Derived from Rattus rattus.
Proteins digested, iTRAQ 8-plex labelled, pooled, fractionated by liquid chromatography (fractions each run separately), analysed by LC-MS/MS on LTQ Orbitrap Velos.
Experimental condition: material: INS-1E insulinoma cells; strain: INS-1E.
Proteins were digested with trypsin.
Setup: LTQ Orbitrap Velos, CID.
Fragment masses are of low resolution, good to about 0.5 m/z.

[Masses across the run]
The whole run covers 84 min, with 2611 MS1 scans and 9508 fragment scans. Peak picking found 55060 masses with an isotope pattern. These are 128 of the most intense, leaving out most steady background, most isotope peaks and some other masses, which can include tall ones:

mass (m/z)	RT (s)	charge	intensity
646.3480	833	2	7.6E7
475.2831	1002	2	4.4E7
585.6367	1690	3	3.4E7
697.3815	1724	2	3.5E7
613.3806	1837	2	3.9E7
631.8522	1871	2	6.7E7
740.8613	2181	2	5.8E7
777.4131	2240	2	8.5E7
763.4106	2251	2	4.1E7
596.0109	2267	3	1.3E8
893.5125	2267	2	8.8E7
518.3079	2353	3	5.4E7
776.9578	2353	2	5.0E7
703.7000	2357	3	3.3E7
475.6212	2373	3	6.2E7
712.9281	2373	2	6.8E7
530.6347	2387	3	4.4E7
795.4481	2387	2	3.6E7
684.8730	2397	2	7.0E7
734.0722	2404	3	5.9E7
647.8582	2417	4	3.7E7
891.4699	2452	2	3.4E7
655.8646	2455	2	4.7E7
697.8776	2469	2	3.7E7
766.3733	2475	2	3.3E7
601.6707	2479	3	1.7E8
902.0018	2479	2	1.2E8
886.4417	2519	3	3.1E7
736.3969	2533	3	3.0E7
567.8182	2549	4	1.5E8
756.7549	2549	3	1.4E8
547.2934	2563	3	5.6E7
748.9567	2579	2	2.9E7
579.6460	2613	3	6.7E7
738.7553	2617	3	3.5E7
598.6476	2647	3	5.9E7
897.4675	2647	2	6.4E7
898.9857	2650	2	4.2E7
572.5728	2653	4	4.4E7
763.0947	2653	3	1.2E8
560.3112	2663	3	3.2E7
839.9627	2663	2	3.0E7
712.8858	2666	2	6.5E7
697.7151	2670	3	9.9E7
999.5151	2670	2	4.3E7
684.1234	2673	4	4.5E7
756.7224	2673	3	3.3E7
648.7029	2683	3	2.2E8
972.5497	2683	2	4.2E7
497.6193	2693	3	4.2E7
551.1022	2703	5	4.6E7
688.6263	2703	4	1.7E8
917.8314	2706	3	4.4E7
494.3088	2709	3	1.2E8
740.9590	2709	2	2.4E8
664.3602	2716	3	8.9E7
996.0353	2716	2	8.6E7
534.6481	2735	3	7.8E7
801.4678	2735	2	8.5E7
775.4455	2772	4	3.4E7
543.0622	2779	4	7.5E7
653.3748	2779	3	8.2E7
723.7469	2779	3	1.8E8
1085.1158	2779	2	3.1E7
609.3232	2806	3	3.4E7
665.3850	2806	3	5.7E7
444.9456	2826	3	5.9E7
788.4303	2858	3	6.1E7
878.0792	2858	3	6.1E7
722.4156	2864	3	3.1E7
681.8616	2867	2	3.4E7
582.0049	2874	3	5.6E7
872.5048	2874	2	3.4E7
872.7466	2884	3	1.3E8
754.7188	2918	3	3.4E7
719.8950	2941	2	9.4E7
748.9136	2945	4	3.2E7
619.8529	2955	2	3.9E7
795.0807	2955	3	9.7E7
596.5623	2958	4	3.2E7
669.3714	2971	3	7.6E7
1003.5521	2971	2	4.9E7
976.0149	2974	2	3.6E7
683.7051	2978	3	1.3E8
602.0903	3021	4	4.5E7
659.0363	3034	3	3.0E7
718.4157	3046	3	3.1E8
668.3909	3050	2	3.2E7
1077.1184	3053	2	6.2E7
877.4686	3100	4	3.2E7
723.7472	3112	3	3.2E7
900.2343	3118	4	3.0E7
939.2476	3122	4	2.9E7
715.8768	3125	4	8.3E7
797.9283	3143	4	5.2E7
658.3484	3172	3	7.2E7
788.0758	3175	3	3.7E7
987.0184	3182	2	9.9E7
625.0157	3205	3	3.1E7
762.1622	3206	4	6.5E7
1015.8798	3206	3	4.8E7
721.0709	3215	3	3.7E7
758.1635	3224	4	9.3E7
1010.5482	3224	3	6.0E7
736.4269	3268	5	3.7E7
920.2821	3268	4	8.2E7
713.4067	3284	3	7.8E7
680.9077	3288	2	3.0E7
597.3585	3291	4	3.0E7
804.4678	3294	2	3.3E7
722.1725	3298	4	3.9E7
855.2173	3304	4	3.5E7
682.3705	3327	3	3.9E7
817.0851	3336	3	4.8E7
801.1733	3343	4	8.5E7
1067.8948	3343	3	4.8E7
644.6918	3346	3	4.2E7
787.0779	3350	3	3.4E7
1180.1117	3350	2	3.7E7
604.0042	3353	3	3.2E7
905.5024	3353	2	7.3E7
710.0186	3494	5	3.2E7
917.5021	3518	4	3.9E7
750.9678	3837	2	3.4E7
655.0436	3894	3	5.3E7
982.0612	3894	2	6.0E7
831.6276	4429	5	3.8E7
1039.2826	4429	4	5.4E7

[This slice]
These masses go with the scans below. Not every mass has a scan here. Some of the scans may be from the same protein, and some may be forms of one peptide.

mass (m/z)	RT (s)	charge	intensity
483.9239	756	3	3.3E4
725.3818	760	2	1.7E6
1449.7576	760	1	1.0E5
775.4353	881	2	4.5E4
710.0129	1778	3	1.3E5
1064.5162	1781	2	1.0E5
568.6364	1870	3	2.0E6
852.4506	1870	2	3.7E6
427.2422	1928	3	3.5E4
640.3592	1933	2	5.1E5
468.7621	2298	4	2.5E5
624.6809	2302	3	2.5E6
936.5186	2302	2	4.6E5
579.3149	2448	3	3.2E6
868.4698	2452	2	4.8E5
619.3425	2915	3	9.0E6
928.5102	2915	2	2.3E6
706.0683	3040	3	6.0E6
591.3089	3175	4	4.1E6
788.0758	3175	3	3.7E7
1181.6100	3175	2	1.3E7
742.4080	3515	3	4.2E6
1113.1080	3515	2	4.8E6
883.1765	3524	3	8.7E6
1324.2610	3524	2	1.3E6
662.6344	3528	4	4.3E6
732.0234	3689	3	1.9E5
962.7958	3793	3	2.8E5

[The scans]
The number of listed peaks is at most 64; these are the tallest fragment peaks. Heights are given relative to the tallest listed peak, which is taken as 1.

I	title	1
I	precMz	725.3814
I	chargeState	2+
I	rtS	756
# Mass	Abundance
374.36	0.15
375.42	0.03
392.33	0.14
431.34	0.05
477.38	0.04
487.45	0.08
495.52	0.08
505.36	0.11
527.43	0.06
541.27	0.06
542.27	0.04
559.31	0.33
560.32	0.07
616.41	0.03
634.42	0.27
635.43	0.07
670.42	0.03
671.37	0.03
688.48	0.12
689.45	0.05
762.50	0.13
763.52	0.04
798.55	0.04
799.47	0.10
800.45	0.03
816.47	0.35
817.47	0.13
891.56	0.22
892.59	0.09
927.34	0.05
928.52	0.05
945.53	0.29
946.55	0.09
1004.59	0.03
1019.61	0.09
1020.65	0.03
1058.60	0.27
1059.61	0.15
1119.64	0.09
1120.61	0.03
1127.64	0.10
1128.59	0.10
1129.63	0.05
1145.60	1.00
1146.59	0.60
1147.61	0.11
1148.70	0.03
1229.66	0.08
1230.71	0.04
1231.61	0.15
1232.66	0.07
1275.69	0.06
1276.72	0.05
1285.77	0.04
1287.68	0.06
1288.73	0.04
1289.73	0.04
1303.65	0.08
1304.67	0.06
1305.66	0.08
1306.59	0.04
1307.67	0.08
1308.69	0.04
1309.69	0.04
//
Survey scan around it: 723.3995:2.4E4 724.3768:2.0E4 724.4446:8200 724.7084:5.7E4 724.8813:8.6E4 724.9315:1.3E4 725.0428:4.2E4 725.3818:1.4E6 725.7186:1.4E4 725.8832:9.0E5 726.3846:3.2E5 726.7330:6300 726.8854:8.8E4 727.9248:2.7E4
Matches: {"(itraq8)-SLEQEQQQR": "almost certain"}
Protein: Prostate tumor-overexpressed gene 1 protein homolog (Ptov1, Q5U2W6, Rattus norvegicus)
Peak annotations: b1 = 392.33, y3 = 431.34, a2 = 477.38, b2-H2O = 487.45, b2 = 505.36, y4 = 559.31, y4 isotope = 560.32, b3-H2O = 616.41, b3 = 634.42, b3 isotope = 635.43, y5-H2O = 670.42, y5-NH3 = 671.37, y5 = 688.48, y5 isotope = 689.45, b4 = 762.50, b4 isotope = 763.52, y6-H2O = 798.55, y6-NH3 = 799.47, y6-NH3 isotope = 800.45, y6 = 816.47, y6 isotope = 817.47, b5 = 891.56, b5 isotope = 892.59, y7 = 945.53, y7 isotope = 946.55, b6 = 1019.61, b6 isotope = 1020.65, y8 = 1058.60, y8 isotope = 1059.61, a7 = 1119.64, b8 = 1275.69, b8 isotope = 1276.72

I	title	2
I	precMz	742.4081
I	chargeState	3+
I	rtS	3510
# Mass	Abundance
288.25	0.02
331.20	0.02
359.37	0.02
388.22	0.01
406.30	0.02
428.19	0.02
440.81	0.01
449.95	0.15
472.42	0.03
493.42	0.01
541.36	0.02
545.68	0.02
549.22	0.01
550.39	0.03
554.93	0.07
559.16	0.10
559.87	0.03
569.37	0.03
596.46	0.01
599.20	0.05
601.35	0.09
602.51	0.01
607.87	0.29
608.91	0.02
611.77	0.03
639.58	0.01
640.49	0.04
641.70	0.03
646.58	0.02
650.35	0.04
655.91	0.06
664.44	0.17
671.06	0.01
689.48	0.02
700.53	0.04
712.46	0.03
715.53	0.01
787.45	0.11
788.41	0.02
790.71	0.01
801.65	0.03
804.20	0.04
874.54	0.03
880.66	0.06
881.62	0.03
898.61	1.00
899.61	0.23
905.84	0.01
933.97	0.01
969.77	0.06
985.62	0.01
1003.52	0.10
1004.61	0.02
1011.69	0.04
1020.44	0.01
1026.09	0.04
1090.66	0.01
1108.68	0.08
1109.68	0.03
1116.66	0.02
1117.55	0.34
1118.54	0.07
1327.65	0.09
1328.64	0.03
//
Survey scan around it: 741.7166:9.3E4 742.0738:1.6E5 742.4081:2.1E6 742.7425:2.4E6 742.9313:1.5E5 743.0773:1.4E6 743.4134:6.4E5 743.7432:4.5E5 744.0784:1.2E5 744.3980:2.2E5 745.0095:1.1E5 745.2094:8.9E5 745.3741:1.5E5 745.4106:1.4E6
Matches: {"(itraq8)-TYAFSENPLPTVEIAIR": "almost certain"}
Protein: SWI/SNF-related matrix-associated actin-dependent regulator of chromatin subfamily B member 1 (Smarcb1, A0ABK0KYM1, Rattus norvegicus)
Peak annotations: y2 = 288.25, y3 = 359.37, b1 = 406.30, y8 2+ = 449.95, y4 = 472.42, y10 2+ = 554.93, b7 2+ = 559.16, b2 = 569.37, y5 = 601.35, y5 isotope = 602.51, b8 2+ = 607.87, b3 = 640.49, b9 2+ = 664.44, y6 = 700.53, b4 = 787.45, b4 isotope = 788.41, b5 = 874.54, y8 = 898.61, y8 isotope = 899.61, b15 2+ = 969.77, b6 = 1003.52, b6 isotope = 1004.61, y9 = 1011.69, b16 2+ = 1026.09, y10 = 1108.68, y10 isotope = 1109.68, b7 = 1117.55, b7 isotope = 1118.54, b9 = 1327.65, b9 isotope = 1328.64

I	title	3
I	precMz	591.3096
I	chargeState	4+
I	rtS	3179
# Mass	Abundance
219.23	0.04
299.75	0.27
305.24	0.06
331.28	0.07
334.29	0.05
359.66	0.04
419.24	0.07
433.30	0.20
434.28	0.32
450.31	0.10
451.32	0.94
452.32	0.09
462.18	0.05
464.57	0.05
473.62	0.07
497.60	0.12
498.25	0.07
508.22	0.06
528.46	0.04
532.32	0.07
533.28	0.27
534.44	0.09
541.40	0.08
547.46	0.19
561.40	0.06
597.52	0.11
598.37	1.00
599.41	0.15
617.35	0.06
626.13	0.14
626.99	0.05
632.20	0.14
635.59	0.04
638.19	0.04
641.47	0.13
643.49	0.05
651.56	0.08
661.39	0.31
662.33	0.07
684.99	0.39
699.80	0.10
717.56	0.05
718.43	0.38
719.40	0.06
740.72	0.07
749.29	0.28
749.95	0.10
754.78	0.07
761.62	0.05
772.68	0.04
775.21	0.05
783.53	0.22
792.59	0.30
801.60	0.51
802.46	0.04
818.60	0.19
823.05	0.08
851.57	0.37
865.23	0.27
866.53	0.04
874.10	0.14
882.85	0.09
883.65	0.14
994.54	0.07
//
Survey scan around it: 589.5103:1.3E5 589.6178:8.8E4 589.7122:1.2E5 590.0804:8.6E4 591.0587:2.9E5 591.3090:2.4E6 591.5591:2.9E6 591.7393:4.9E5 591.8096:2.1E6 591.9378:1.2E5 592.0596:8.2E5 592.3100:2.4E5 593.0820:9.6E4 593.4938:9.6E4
Matches: {"(itraq8)-EVQGFESSTFQGYFK(itraq8)": "almost certain"}
Protein: Gelsolin (Gsn, Q68FP1, Rattus norvegicus)
Peak annotations: y2 2+ = 299.75, y1-H2O or b5 2+ = 433.30, b1 = 434.28, y1 = 451.32, y1 isotope = 452.32, b7-H2O 2+ = 532.32, b2 = 533.28, b2 isotope = 534.44, b7 2+ = 541.40, y6 2+ = 547.46, y2 = 598.37, y2 isotope = 599.41, y8 2+ = 641.47, b3 = 661.39, b3 isotope = 662.33, y9 2+ = 684.99, b10-H2O 2+ = 699.80, b4 = 718.43, b4 isotope = 719.40, y10 2+ = 749.29, b12-H2O 2+ = 792.59, b12 2+ = 801.60, y4 = 818.60, y11 2+ = 823.05, y12 2+ = 851.57, b13-H2O 2+ = 874.10, b13 2+ = 882.85, b6 = 994.54

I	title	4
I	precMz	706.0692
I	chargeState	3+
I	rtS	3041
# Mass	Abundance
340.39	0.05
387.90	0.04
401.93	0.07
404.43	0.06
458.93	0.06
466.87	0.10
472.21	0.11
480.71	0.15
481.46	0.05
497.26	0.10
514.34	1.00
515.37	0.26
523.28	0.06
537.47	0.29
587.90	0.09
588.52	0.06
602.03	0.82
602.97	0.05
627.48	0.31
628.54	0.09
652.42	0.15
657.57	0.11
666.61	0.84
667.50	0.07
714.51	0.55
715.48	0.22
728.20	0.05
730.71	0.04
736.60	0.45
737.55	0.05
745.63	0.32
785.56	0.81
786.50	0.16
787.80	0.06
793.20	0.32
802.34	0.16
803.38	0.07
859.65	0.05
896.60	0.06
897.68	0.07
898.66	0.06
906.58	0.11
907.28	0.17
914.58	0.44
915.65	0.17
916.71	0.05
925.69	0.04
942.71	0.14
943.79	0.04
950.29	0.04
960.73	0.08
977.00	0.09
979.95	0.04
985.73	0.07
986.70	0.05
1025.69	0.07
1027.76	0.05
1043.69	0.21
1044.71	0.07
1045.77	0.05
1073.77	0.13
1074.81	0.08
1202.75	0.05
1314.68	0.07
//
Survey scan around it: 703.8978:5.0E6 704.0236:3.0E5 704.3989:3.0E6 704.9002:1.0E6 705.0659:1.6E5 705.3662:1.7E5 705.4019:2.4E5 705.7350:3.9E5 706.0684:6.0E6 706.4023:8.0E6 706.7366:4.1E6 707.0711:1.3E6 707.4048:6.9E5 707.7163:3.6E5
Matches: {"(itraq8)-VRLEGTLEEASLPLER": "almost certain"}
Protein: Retinoic acid induced 1 (Rai1, A0A0G2K4G0, Rattus norvegicus)
Peak annotations: b4 2+ = 401.93, b1 = 404.43, y4 = 514.34, y4 isotope = 515.37, b7 2+ = 537.47, b8 2+ = 602.03, y5 = 627.48, y5 isotope = 628.54, b9-H2O 2+ = 657.57, b9 2+ = 666.61, y6 = 714.51, y6 isotope = 715.48, b11-H2O 2+ = 736.60, b11 2+ = 745.63, y7 = 785.56, y7 isotope = 786.50, b12-H2O 2+ = 793.20, b12 2+ = 802.34, b5 = 859.65, y8-H2O = 896.60, b14 2+ = 907.28, y8 = 914.58, y8 isotope = 915.65, b6-H2O = 942.71, b6-H2O isotope = 943.79, b6 = 960.73, y9 = 1043.69, y9 isotope = 1044.71, b7 = 1073.77, b7 isotope = 1074.81, b8 = 1202.75, y12 = 1314.68

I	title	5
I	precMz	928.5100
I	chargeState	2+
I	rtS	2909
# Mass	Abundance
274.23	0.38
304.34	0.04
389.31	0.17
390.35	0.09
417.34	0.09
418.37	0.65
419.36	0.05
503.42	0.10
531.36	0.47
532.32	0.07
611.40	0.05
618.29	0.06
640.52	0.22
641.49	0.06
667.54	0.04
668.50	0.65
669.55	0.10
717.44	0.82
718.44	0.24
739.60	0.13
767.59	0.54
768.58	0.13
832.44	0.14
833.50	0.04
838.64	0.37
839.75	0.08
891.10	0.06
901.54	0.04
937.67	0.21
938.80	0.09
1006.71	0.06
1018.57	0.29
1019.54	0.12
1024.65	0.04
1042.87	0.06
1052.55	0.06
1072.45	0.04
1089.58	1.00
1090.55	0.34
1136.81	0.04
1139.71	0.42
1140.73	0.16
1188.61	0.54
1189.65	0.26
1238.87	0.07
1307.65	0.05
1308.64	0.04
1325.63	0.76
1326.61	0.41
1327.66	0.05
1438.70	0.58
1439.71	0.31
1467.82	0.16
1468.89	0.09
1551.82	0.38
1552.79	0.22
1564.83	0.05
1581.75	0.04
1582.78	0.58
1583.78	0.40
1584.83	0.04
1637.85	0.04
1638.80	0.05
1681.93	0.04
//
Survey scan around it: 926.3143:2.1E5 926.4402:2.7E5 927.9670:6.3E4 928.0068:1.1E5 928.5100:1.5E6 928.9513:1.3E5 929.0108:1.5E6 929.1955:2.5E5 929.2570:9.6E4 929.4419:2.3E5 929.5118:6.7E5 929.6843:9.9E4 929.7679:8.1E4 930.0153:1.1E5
Matches: {"(itraq8)-LLHVAVSDVNDDVR": "almost certain"}
Protein: 26S proteasome non-ATPase regulatory subunit 1 (Psmd1, O88761, Rattus norvegicus)
Peak annotations: y2 = 274.23, y3 = 389.31, b1 = 418.37, b1 isotope = 419.36, a2 = 503.42, b2 = 531.36, b2 isotope = 532.32, y5 = 618.29, a3 = 640.52, b3 = 668.50, b3 isotope = 669.55, y6 = 717.44, y6 isotope = 718.44, a4 = 739.60, b4 = 767.59, b4 isotope = 768.58, y7 = 832.44, y7 isotope = 833.50, b5 = 838.64, b5 isotope = 839.75, y8-H2O = 901.54, b6 = 937.67, b6 isotope = 938.80, b7-H2O = 1006.71, y9 = 1018.57, y9 isotope = 1019.54, b7 = 1024.65, y10-NH3 = 1072.45, y10 = 1089.58, y10 isotope = 1090.55, b8 = 1139.71, b8 isotope = 1140.73, y11 = 1188.61, y11 isotope = 1189.65, b9 = 1238.87, y12-H2O = 1307.65, y12 = 1325.63, y12 isotope = 1326.61, y13 = 1438.70, y13 isotope = 1439.71, b11 = 1467.82, b11 isotope = 1468.89, b12-H2O = 1564.83, b12 = 1582.78, b12 isotope = 1583.78, b13 = 1681.93

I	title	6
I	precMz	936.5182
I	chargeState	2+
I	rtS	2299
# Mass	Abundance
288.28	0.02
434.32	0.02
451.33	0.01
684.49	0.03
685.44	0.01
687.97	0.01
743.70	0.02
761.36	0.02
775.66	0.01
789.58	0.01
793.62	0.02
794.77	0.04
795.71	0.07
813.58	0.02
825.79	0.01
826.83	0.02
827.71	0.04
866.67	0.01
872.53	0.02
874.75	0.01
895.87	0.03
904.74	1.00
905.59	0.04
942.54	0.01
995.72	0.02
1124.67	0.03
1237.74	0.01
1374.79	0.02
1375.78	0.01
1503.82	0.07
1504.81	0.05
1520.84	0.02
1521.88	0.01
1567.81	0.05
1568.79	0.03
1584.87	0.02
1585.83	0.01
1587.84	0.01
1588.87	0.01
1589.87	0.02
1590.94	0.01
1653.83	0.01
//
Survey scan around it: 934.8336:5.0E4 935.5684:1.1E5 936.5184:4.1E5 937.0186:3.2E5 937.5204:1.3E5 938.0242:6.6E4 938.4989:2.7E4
Matches: {"(itraq8)-EK(itraq8)EELM(ox)AELR": "highly likely"}
Protein: Lys-63-specific deubiquitinase BRCC36 (Brcc3, B2RYM5, Rattus norvegicus)
Peak annotations: y2 = 288.28, b1 = 434.32, b3 = 995.72, b4 = 1124.67, b5 = 1237.74, b8-NH3 = 1567.81, b8-NH3 isotope = 1568.79, b8 = 1584.87, b8 isotope = 1585.83

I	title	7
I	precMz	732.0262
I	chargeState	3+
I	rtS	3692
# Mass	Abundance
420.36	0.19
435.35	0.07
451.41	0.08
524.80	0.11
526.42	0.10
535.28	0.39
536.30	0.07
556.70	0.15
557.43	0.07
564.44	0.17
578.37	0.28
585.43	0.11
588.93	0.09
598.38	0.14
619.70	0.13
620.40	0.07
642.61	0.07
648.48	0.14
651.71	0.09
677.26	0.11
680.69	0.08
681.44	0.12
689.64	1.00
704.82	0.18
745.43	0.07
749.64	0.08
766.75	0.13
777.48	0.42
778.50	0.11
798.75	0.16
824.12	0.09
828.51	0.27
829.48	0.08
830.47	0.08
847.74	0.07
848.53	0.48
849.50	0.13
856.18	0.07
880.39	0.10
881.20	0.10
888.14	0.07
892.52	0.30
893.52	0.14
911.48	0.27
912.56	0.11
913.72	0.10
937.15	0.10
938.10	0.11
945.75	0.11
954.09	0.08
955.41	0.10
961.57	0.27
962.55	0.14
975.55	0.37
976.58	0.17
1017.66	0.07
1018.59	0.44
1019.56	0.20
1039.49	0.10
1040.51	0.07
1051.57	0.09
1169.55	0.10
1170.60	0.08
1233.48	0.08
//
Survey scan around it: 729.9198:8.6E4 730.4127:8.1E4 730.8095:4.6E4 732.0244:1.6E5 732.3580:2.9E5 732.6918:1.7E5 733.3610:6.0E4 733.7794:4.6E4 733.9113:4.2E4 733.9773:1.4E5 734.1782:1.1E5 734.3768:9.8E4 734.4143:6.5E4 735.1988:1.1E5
Matches: {"(itraq8)-DDLEALGHM(ox)FM(ox)YFLR": "almost certain"}
Protein: Casein kinase I isoform gamma-1 (Csnk1g1, Q62761, Rattus norvegicus) (or a close relative)
Peak annotations: b1 = 420.36, y3 = 435.35, b2 = 535.28, b2 isotope = 536.30, b8 2+ = 578.37, y8 2+ = 588.93, y4 = 598.38, a3 = 620.40, b3 = 648.48, y5 = 745.43, b4 = 777.48, b4 isotope = 778.50, b5 = 848.53, b5 isotope = 849.50, b12 2+ = 880.39, y14 2+ = 888.14, y6 = 892.52, y6 isotope = 893.52, b13 2+ = 954.09, b6 = 961.57, b6 isotope = 962.55, b7 = 1018.59, b7 isotope = 1019.56, y7 = 1039.49, y7 isotope = 1040.51, y9 = 1233.48

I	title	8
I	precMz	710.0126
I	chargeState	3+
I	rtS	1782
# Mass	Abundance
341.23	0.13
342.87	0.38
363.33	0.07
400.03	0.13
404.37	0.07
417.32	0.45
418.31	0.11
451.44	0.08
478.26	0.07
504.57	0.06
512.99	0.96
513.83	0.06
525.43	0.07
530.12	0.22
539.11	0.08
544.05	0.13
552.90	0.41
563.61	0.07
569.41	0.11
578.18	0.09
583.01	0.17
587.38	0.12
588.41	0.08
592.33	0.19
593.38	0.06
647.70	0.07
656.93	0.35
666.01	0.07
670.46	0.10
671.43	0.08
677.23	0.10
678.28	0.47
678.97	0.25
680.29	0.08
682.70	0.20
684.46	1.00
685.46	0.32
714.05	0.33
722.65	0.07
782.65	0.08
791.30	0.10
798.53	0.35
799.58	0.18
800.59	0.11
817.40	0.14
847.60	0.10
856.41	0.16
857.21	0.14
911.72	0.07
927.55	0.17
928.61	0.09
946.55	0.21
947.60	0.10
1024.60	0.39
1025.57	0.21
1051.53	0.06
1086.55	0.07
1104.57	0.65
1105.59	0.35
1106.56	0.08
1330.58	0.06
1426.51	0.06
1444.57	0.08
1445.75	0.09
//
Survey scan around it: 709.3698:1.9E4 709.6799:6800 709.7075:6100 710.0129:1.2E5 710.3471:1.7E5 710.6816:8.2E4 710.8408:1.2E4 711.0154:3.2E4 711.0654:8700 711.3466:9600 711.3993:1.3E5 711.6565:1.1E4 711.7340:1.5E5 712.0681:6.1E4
Matches: {"(itraq8)-TYTM(ox)EGTPENPGINQR": "almost certain"}
Protein: Kinesin-like protein (Kifc3, A0A8I5ZSI9, Rattus norvegicus)
Peak annotations: y6 2+ = 342.87, y7 2+ = 400.03, y3 = 417.32, y3 isotope = 418.31, y9 2+ = 512.99, b7 2+ = 552.90, y10 2+ = 563.61, b2 = 569.41, y11-H2O 2+ = 583.01, y5 = 587.38, b9 2+ = 666.01, b3 = 670.46, y6 = 684.46, y6 isotope = 685.46, b10-H2O 2+ = 714.05, y7 = 798.53, y7 isotope = 799.58, b4 = 817.40, b13-H2O 2+ = 847.60, b13 2+ = 856.41, y8 = 927.55, y8 isotope = 928.61, b5 = 946.55, b5 isotope = 947.60, y9 = 1024.60, y9 isotope = 1025.57, b7-H2O = 1086.55, b7 = 1104.57, b7 isotope = 1105.59, b9 = 1330.58

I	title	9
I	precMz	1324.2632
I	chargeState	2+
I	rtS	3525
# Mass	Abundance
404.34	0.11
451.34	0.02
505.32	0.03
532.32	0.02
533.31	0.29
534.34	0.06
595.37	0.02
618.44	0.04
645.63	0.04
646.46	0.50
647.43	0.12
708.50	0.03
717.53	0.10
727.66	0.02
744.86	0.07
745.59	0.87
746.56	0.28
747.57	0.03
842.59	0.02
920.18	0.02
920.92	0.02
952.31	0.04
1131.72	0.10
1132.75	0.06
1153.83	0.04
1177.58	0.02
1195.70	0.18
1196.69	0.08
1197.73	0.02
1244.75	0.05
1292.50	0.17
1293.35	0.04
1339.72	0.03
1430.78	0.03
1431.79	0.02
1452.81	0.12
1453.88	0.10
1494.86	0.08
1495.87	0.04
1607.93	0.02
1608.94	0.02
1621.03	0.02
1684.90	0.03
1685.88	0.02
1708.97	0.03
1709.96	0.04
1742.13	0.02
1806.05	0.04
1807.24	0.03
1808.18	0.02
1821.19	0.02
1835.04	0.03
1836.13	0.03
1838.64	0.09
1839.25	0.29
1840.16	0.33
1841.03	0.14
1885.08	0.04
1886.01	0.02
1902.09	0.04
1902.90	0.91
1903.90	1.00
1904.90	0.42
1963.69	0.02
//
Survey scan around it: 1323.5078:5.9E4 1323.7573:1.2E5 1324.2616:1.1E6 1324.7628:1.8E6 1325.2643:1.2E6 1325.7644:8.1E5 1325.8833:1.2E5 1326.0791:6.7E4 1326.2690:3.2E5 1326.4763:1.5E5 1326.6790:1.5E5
Matches: {"(itraq8)-VELVPPTLGEIPTAIQSM(ox)K(itraq8)": "almost certain"}
Protein: ATP synthase F(0) complex subunit g, mitochondrial (Atp5mg, Q6PDU7, Rattus norvegicus)
Peak annotations: b1 = 404.34, y1 = 451.34, a2 = 505.32, b2 = 533.31, b2 isotope = 534.34, a3 = 618.44, b3 = 646.46, b3 isotope = 647.43, a4 = 717.53, b4 = 745.59, b4 isotope = 746.56, b5 = 842.59, y15 2+ = 952.31, b8 = 1153.83, y8 = 1195.70, y8 isotope = 1196.69, b10 = 1339.72, b11 = 1452.81, b11 isotope = 1453.88, y11 = 1494.86, y11 isotope = 1495.87, y12 = 1607.93, y12 isotope = 1608.94, y13 = 1708.97, y14 = 1806.05, y14 isotope = 1807.24, b15 = 1835.04, b15 isotope = 1836.13, y15-H2O = 1885.08, y15 = 1902.90, y15 isotope = 1903.90

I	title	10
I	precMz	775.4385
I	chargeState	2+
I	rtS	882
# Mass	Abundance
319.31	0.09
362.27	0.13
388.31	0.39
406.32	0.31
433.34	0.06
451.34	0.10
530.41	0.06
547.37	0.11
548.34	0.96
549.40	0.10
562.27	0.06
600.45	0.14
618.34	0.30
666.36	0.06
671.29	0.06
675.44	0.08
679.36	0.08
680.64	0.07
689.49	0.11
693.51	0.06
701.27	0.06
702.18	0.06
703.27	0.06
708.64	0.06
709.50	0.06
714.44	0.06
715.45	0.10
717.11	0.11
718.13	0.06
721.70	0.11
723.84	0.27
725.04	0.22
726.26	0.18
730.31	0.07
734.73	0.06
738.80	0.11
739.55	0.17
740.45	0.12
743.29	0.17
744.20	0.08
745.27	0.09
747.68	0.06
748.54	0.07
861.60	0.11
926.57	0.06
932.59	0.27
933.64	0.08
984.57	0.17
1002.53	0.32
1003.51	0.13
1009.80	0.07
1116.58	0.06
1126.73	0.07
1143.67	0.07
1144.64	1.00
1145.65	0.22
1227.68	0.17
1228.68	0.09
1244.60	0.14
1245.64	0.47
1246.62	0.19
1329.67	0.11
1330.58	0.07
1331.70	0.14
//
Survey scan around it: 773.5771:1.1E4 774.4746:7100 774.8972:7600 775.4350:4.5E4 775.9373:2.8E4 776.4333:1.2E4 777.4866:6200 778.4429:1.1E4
Matches: {"(itraq8)-TPDASPEPK(itraq8)": "highly likely"}
Protein: 26S proteasome non-ATPase regulatory subunit 1 (Psmd1, O88761, Rattus norvegicus)
Peak annotations: b1 = 406.32, y1-H2O = 433.34, y1 = 451.34, y2-H2O = 530.41, y2 = 548.34, y2 isotope = 549.40, b3-H2O = 600.45, b3 = 618.34, b4-H2O = 671.29, b4 = 689.49, a5 = 748.54, y5 = 861.60, y6 = 932.59, y6 isotope = 933.64, b7-H2O = 984.57, b7 = 1002.53, b7 isotope = 1003.51, y8-H2O = 1126.73, y8 = 1144.64, y8 isotope = 1145.65

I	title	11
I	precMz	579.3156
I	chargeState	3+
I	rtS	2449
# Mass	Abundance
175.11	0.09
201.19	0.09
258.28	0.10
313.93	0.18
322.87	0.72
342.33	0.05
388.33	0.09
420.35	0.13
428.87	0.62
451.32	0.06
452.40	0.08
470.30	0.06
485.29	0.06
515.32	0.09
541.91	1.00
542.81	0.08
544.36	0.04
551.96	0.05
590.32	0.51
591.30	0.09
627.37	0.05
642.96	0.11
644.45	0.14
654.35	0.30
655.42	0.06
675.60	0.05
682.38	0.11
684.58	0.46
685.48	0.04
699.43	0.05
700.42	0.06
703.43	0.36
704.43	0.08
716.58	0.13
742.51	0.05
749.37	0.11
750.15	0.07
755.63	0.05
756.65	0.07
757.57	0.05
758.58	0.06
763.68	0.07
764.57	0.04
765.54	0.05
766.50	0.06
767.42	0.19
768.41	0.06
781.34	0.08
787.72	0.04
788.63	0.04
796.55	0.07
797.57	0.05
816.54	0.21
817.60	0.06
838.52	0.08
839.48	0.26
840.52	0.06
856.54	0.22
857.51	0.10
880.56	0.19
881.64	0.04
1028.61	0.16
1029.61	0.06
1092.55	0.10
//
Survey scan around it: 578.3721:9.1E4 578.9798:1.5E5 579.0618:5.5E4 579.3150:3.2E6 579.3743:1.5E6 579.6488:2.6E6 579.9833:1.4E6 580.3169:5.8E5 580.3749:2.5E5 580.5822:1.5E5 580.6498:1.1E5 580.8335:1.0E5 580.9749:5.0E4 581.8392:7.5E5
Matches: {"(itraq8)-M(ox)SDLIPDEALRR": "almost certain"}
Protein: E3 SUMO-protein ligase NSE2 (Nsmce2, Q4V8A0, Rattus norvegicus)
Peak annotations: y1 = 175.11, y4 2+ = 258.28, y5 2+ = 322.87, y7 2+ = 428.87, b1 = 452.40, y8 2+ = 485.29, y4 = 515.32, y9 2+ = 541.91, y10-H2O 2+ = 590.32, y5-NH3 = 627.37, y11 2+ = 642.96, y5 = 644.45, b3 = 654.35, b3 isotope = 655.42, b10 2+ = 703.43, b4-H2O = 749.37, b4 = 767.42, b4 isotope = 768.41, b11 2+ = 781.34, y7-H2O = 838.52, y7-NH3 = 839.48, y7-NH3 isotope = 840.52, y7 = 856.54, y7 isotope = 857.51, b5 = 880.56, b5 isotope = 881.64, b7 = 1092.55

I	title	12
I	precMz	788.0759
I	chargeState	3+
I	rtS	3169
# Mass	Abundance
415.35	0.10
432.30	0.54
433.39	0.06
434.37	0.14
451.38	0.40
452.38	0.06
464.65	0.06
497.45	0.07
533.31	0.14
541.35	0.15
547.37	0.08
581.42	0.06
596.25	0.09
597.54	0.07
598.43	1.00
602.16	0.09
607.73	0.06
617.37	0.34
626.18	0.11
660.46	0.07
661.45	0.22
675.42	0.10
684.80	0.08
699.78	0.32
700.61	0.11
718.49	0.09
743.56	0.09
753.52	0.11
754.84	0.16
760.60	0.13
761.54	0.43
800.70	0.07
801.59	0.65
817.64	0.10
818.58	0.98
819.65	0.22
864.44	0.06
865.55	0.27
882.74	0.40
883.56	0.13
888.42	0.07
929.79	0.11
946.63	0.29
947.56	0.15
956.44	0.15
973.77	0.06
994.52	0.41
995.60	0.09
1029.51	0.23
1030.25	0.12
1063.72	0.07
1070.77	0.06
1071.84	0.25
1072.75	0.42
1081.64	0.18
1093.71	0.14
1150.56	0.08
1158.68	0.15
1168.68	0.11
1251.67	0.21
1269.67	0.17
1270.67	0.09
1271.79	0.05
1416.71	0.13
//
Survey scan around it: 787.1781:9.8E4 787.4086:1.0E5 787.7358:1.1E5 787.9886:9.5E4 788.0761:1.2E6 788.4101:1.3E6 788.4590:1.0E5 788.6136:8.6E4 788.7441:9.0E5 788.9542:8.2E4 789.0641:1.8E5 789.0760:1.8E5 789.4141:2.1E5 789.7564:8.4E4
The same neutral mass as scan 3, in a different charge state and at about the same time. Shared peaks include scan 3's b7 2+, b12 2+, b13 2+, y1, y2, y4, y6 2+ and y9 2+.
Matches: {"(itraq8)-EVQGFESSTFQGYFK(itraq8)": "almost certain"}
Protein: Gelsolin (Gsn, Q68FP1, Rattus norvegicus)
Peak annotations: b1 = 434.37, y1 = 451.38, y1 isotope = 452.38, b2 = 533.31, b7 2+ = 541.35, y6 2+ = 547.37, y2-NH3 = 581.42, y2 = 598.43, b3 = 661.45, y9 2+ = 684.80, b10-H2O 2+ = 699.78, b4 = 718.49, y3-H2O = 743.56, y3 = 761.54, b12 2+ = 801.59, y4 = 818.58, y4 isotope = 819.65, b5 = 865.55, b13 2+ = 882.74, y5 = 946.63, y5 isotope = 947.56, b6 = 994.52, b6 isotope = 995.60, b7 = 1081.64, y6 = 1093.71, b8-H2O = 1150.56, b8 = 1168.68, b9-H2O = 1251.67, b9 = 1269.67, b9 isotope = 1270.67, b10 = 1416.71

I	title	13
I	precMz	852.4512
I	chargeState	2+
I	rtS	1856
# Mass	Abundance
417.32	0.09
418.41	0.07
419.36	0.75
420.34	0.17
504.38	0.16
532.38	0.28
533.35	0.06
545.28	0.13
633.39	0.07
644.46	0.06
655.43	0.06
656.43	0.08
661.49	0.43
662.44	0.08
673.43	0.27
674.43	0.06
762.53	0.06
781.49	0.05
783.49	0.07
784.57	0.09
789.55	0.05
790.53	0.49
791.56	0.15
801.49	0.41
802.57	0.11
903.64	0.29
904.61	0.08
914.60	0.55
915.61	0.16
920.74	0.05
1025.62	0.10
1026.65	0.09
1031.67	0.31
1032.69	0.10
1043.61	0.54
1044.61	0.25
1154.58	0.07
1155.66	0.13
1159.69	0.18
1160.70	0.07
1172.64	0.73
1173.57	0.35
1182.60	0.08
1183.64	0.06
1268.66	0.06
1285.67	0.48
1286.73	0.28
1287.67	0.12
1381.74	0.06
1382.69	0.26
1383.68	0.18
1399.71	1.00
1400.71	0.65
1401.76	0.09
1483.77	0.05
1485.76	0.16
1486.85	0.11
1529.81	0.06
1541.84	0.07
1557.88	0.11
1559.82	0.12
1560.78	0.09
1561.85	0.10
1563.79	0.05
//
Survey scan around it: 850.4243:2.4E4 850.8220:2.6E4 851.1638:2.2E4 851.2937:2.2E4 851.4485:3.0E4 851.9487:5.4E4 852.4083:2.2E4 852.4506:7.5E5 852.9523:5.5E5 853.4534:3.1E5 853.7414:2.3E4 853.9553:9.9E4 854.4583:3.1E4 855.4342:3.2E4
Matches: {"(itraq8)-NIEELQQQNQR": "almost certain"}
Protein: Nucleoprotein TPR (Tpr, F1MA98, Rattus norvegicus)
Peak annotations: y3 = 417.32, b1 = 419.36, b1 isotope = 420.34, a2 = 504.38, b2 = 532.38, b2 isotope = 533.35, y4 = 545.28, a3 = 633.39, b3-NH3 = 644.46, y5-H2O = 655.43, y5-NH3 = 656.43, b3 = 661.49, b3 isotope = 662.44, y5 = 673.43, y5 isotope = 674.43, a4 = 762.53, y6-H2O = 783.49, b4 = 790.53, b4 isotope = 791.56, y6 = 801.49, y6 isotope = 802.57, b5 = 903.64, b5 isotope = 904.61, y7 = 914.60, y7 isotope = 915.61, y8-H2O = 1025.62, b6 = 1031.67, b6 isotope = 1032.69, y8 = 1043.61, y8 isotope = 1044.61, y9-H2O = 1154.58, y9-NH3 = 1155.66, b7 = 1159.69, b7 isotope = 1160.70, y9 = 1172.64, y9 isotope = 1173.57, y10-NH3 = 1268.66, y10 = 1285.67, y10 isotope = 1286.73, b10 = 1529.81

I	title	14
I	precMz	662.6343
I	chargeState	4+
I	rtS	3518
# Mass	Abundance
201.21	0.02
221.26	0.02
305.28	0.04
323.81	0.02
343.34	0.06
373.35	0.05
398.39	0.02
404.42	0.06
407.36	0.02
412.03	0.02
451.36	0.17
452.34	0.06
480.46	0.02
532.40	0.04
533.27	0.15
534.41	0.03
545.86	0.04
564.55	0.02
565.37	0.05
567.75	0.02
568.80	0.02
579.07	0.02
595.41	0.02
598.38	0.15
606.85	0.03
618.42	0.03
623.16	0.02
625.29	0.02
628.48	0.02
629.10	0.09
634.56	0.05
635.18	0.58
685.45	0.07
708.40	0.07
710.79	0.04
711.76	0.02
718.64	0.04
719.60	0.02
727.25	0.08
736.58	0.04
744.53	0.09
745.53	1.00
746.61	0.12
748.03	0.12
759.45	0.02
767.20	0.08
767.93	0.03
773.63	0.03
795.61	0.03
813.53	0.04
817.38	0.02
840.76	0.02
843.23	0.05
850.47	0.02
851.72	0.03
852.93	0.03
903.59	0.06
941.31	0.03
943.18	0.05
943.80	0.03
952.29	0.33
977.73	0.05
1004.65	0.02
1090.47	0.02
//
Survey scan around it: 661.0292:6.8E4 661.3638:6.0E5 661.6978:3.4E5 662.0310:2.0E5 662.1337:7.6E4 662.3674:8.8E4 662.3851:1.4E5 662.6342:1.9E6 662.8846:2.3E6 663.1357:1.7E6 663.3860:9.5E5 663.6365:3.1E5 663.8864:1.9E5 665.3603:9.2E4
The same neutral mass as scan 9, in a different charge state and at about the same time. Recurring here: scan 9's b1, b2, b4, y1 and y15 2+.
Matches: {"(itraq8)-VELVPPTLGEIPTAIQSM(ox)K(itraq8)": "almost certain"}
Protein: ATP synthase F(0) complex subunit g, mitochondrial (Atp5mg, Q6PDU7, Rattus norvegicus)
Peak annotations: b1 = 404.42, y1 = 451.36, y1 isotope = 452.34, b2 = 533.27, b2 isotope = 534.41, y2 = 598.38, a3 = 618.42, b3-H2O = 628.48, y3 = 685.45, b11 2+ = 727.25, b4 = 745.53, b4 isotope = 746.61, y11 2+ = 748.03, y4 = 813.53, y14 2+ = 903.59, y15 2+ = 952.29

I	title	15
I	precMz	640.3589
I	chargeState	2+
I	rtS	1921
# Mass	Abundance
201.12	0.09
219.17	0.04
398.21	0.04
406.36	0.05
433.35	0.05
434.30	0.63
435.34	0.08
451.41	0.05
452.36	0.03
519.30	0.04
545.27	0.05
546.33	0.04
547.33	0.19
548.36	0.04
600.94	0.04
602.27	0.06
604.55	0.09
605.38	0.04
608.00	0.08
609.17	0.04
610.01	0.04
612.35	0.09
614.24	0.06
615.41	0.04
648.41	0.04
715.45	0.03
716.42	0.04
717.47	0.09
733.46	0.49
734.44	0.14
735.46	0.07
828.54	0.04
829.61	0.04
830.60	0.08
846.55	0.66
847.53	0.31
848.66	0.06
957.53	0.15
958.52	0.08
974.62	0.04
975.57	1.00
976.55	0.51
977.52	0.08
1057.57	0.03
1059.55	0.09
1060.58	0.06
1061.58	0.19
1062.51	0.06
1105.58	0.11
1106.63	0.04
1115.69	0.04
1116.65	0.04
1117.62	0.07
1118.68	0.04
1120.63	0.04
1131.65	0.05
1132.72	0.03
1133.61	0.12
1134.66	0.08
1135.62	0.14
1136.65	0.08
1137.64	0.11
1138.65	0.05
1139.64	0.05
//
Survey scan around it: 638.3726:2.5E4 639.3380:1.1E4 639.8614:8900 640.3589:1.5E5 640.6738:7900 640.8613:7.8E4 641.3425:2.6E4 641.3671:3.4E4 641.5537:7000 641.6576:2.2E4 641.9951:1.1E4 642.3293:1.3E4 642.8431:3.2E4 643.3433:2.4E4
Matches: {"(itraq8)-EITSLQER": "almost certain"}
Protein: Nucleoprotein TPR (Tpr, F1MA98, Rattus norvegicus)
Peak annotations: a1 = 406.36, b1 = 434.30, b1 isotope = 435.34, a2 = 519.30, y4 = 545.27, b2 = 547.33, b2 isotope = 548.36, b3 = 648.41, y6-H2O = 715.45, y6-NH3 = 716.42, b4-H2O = 717.47, y6 = 733.46, y6 isotope = 734.44, b4 = 735.46, y7-H2O = 828.54, b5-H2O = 830.60, y7 = 846.55, y7 isotope = 847.53, b7 = 1105.58, b7 isotope = 1106.63

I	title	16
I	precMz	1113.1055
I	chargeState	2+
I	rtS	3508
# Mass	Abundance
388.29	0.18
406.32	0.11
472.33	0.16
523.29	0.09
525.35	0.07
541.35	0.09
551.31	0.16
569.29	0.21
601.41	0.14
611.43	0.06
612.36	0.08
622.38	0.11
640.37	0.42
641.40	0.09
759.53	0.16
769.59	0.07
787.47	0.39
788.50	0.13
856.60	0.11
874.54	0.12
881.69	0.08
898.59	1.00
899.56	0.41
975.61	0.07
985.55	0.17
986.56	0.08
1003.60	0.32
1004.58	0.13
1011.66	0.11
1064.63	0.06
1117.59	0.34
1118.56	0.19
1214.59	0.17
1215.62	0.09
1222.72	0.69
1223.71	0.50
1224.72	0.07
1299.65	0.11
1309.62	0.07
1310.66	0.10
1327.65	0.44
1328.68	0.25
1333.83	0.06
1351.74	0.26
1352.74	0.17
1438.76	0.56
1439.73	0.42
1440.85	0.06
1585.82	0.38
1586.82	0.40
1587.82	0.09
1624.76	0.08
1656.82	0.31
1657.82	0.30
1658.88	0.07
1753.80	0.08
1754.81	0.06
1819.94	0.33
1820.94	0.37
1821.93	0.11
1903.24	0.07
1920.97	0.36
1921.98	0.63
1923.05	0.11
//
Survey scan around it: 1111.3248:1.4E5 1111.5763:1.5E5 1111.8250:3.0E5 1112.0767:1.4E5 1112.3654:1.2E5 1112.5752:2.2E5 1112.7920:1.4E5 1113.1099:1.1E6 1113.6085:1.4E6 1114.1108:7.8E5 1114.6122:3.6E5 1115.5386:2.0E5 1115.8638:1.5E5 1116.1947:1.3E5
The same neutral mass as scan 2, at another charge and at about the same time. The peaks in common include that scan's b5, b6, b7, b9, y4, y5, y8 and y9.
Matches: {"(itraq8)-TYAFSENPLPTVEIAIR": "almost certain"}
Protein: SWI/SNF-related matrix-associated actin-dependent regulator of chromatin subfamily B member 1 (Smarcb1, A0ABK0KYM1, Rattus norvegicus)
Peak annotations: b1 = 406.32, y4 = 472.33, a2 = 541.35, b2-H2O = 551.31, b2 = 569.29, y5 = 601.41, a3 = 612.36, b3-H2O = 622.38, b3 = 640.37, b3 isotope = 641.40, a4 = 759.53, b4-H2O = 769.59, b4 = 787.47, b4 isotope = 788.50, b5 = 874.54, y8 = 898.59, y8 isotope = 899.56, a6 = 975.61, b6-H2O = 985.55, b6-H2O isotope = 986.56, b6 = 1003.60, b6 isotope = 1004.58, y9 = 1011.66, b7 = 1117.59, b7 isotope = 1118.56, b8 = 1214.59, b8 isotope = 1215.62, y11 = 1222.72, y11 isotope = 1223.71, a9 = 1299.65, b9-H2O = 1309.62, b9-NH3 = 1310.66, b9 = 1327.65, b9 isotope = 1328.68, y12-H2O = 1333.83, y12 = 1351.74, y12 isotope = 1352.74, y13 = 1438.76, y13 isotope = 1439.73, y14 = 1585.82, y14 isotope = 1586.82, b12 = 1624.76, y15 = 1656.82, y15 isotope = 1657.82, b13 = 1753.80, b13 isotope = 1754.81, y16 = 1819.94, y16 isotope = 1820.94, b15-NH3 = 1920.97

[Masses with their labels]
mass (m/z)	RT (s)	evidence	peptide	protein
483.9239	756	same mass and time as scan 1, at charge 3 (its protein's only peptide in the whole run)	(itraq8)-SLEQEQQQR	Ptov1 (rests on one peptide)
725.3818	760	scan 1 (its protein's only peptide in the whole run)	(itraq8)-SLEQEQQQR	Ptov1 (rests on one peptide)
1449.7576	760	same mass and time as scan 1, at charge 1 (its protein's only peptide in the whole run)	(itraq8)-SLEQEQQQR	Ptov1 (rests on one peptide)
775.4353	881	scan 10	(itraq8)-TPDASPEPK(itraq8)	Psmd1
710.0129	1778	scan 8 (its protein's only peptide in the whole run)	(itraq8)-TYTM(ox)EGTPENPGINQR	Kifc3 (rests on one peptide)
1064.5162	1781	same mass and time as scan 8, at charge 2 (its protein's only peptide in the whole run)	(itraq8)-TYTM(ox)EGTPENPGINQR	Kifc3 (rests on one peptide)
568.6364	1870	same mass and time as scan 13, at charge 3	(itraq8)-NIEELQQQNQR	Tpr
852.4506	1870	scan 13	(itraq8)-NIEELQQQNQR	Tpr
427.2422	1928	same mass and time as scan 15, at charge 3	(itraq8)-EITSLQER	Tpr
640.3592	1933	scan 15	(itraq8)-EITSLQER	Tpr
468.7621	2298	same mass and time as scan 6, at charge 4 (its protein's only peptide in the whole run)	(itraq8)-EK(itraq8)EELM(ox)AELR	Brcc3 (rests on one peptide)
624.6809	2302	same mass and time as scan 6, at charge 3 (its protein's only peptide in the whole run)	(itraq8)-EK(itraq8)EELM(ox)AELR	Brcc3 (rests on one peptide)
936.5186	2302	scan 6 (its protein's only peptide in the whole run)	(itraq8)-EK(itraq8)EELM(ox)AELR	Brcc3 (rests on one peptide)
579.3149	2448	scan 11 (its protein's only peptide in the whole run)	(itraq8)-M(ox)SDLIPDEALRR	Nsmce2 (rests on one peptide)
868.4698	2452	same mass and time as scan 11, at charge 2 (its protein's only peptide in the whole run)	(itraq8)-M(ox)SDLIPDEALRR	Nsmce2 (rests on one peptide)
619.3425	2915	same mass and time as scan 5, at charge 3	(itraq8)-LLHVAVSDVNDDVR	Psmd1
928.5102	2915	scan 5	(itraq8)-LLHVAVSDVNDDVR	Psmd1
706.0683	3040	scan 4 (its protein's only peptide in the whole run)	(itraq8)-VRLEGTLEEASLPLER	Rai1 (rests on one peptide)
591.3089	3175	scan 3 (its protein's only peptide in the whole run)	(itraq8)-EVQGFESSTFQGYFK(itraq8)	Gsn (rests on one peptide)
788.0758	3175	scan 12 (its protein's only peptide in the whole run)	(itraq8)-EVQGFESSTFQGYFK(itraq8)	Gsn (rests on one peptide)
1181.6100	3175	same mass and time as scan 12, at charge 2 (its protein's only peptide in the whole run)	(itraq8)-EVQGFESSTFQGYFK(itraq8)	Gsn (rests on one peptide)
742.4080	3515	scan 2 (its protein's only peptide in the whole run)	(itraq8)-TYAFSENPLPTVEIAIR	Smarcb1 (rests on one peptide)
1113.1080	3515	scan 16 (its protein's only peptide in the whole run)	(itraq8)-TYAFSENPLPTVEIAIR	Smarcb1 (rests on one peptide)
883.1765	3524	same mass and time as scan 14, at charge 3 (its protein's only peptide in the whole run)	(itraq8)-VELVPPTLGEIPTAIQSM(ox)K(itraq8)	Atp5mg (rests on one peptide)
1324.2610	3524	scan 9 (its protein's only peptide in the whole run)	(itraq8)-VELVPPTLGEIPTAIQSM(ox)K(itraq8)	Atp5mg (rests on one peptide)
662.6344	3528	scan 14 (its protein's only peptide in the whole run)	(itraq8)-VELVPPTLGEIPTAIQSM(ox)K(itraq8)	Atp5mg (rests on one peptide)
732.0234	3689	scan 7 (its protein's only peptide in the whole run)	(itraq8)-DDLEALGHM(ox)FM(ox)YFLR	Csnk1g1 (or a close relative) (rests on one peptide)
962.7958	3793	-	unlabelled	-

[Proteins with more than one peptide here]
- Scans 5 and 10: 2 peptides of 26S proteasome non-ATPase regulatory subunit 1 (Psmd1, O88761, Rattus norvegicus). These scans cover residues 311-319 and 602-615 of its 953 residues.
- Scans 13 and 15: 2 peptides of Nucleoprotein TPR (Tpr, F1MA98, Rattus norvegicus). These scans cover residues 542-552 and 738-745 of its 2360 residues.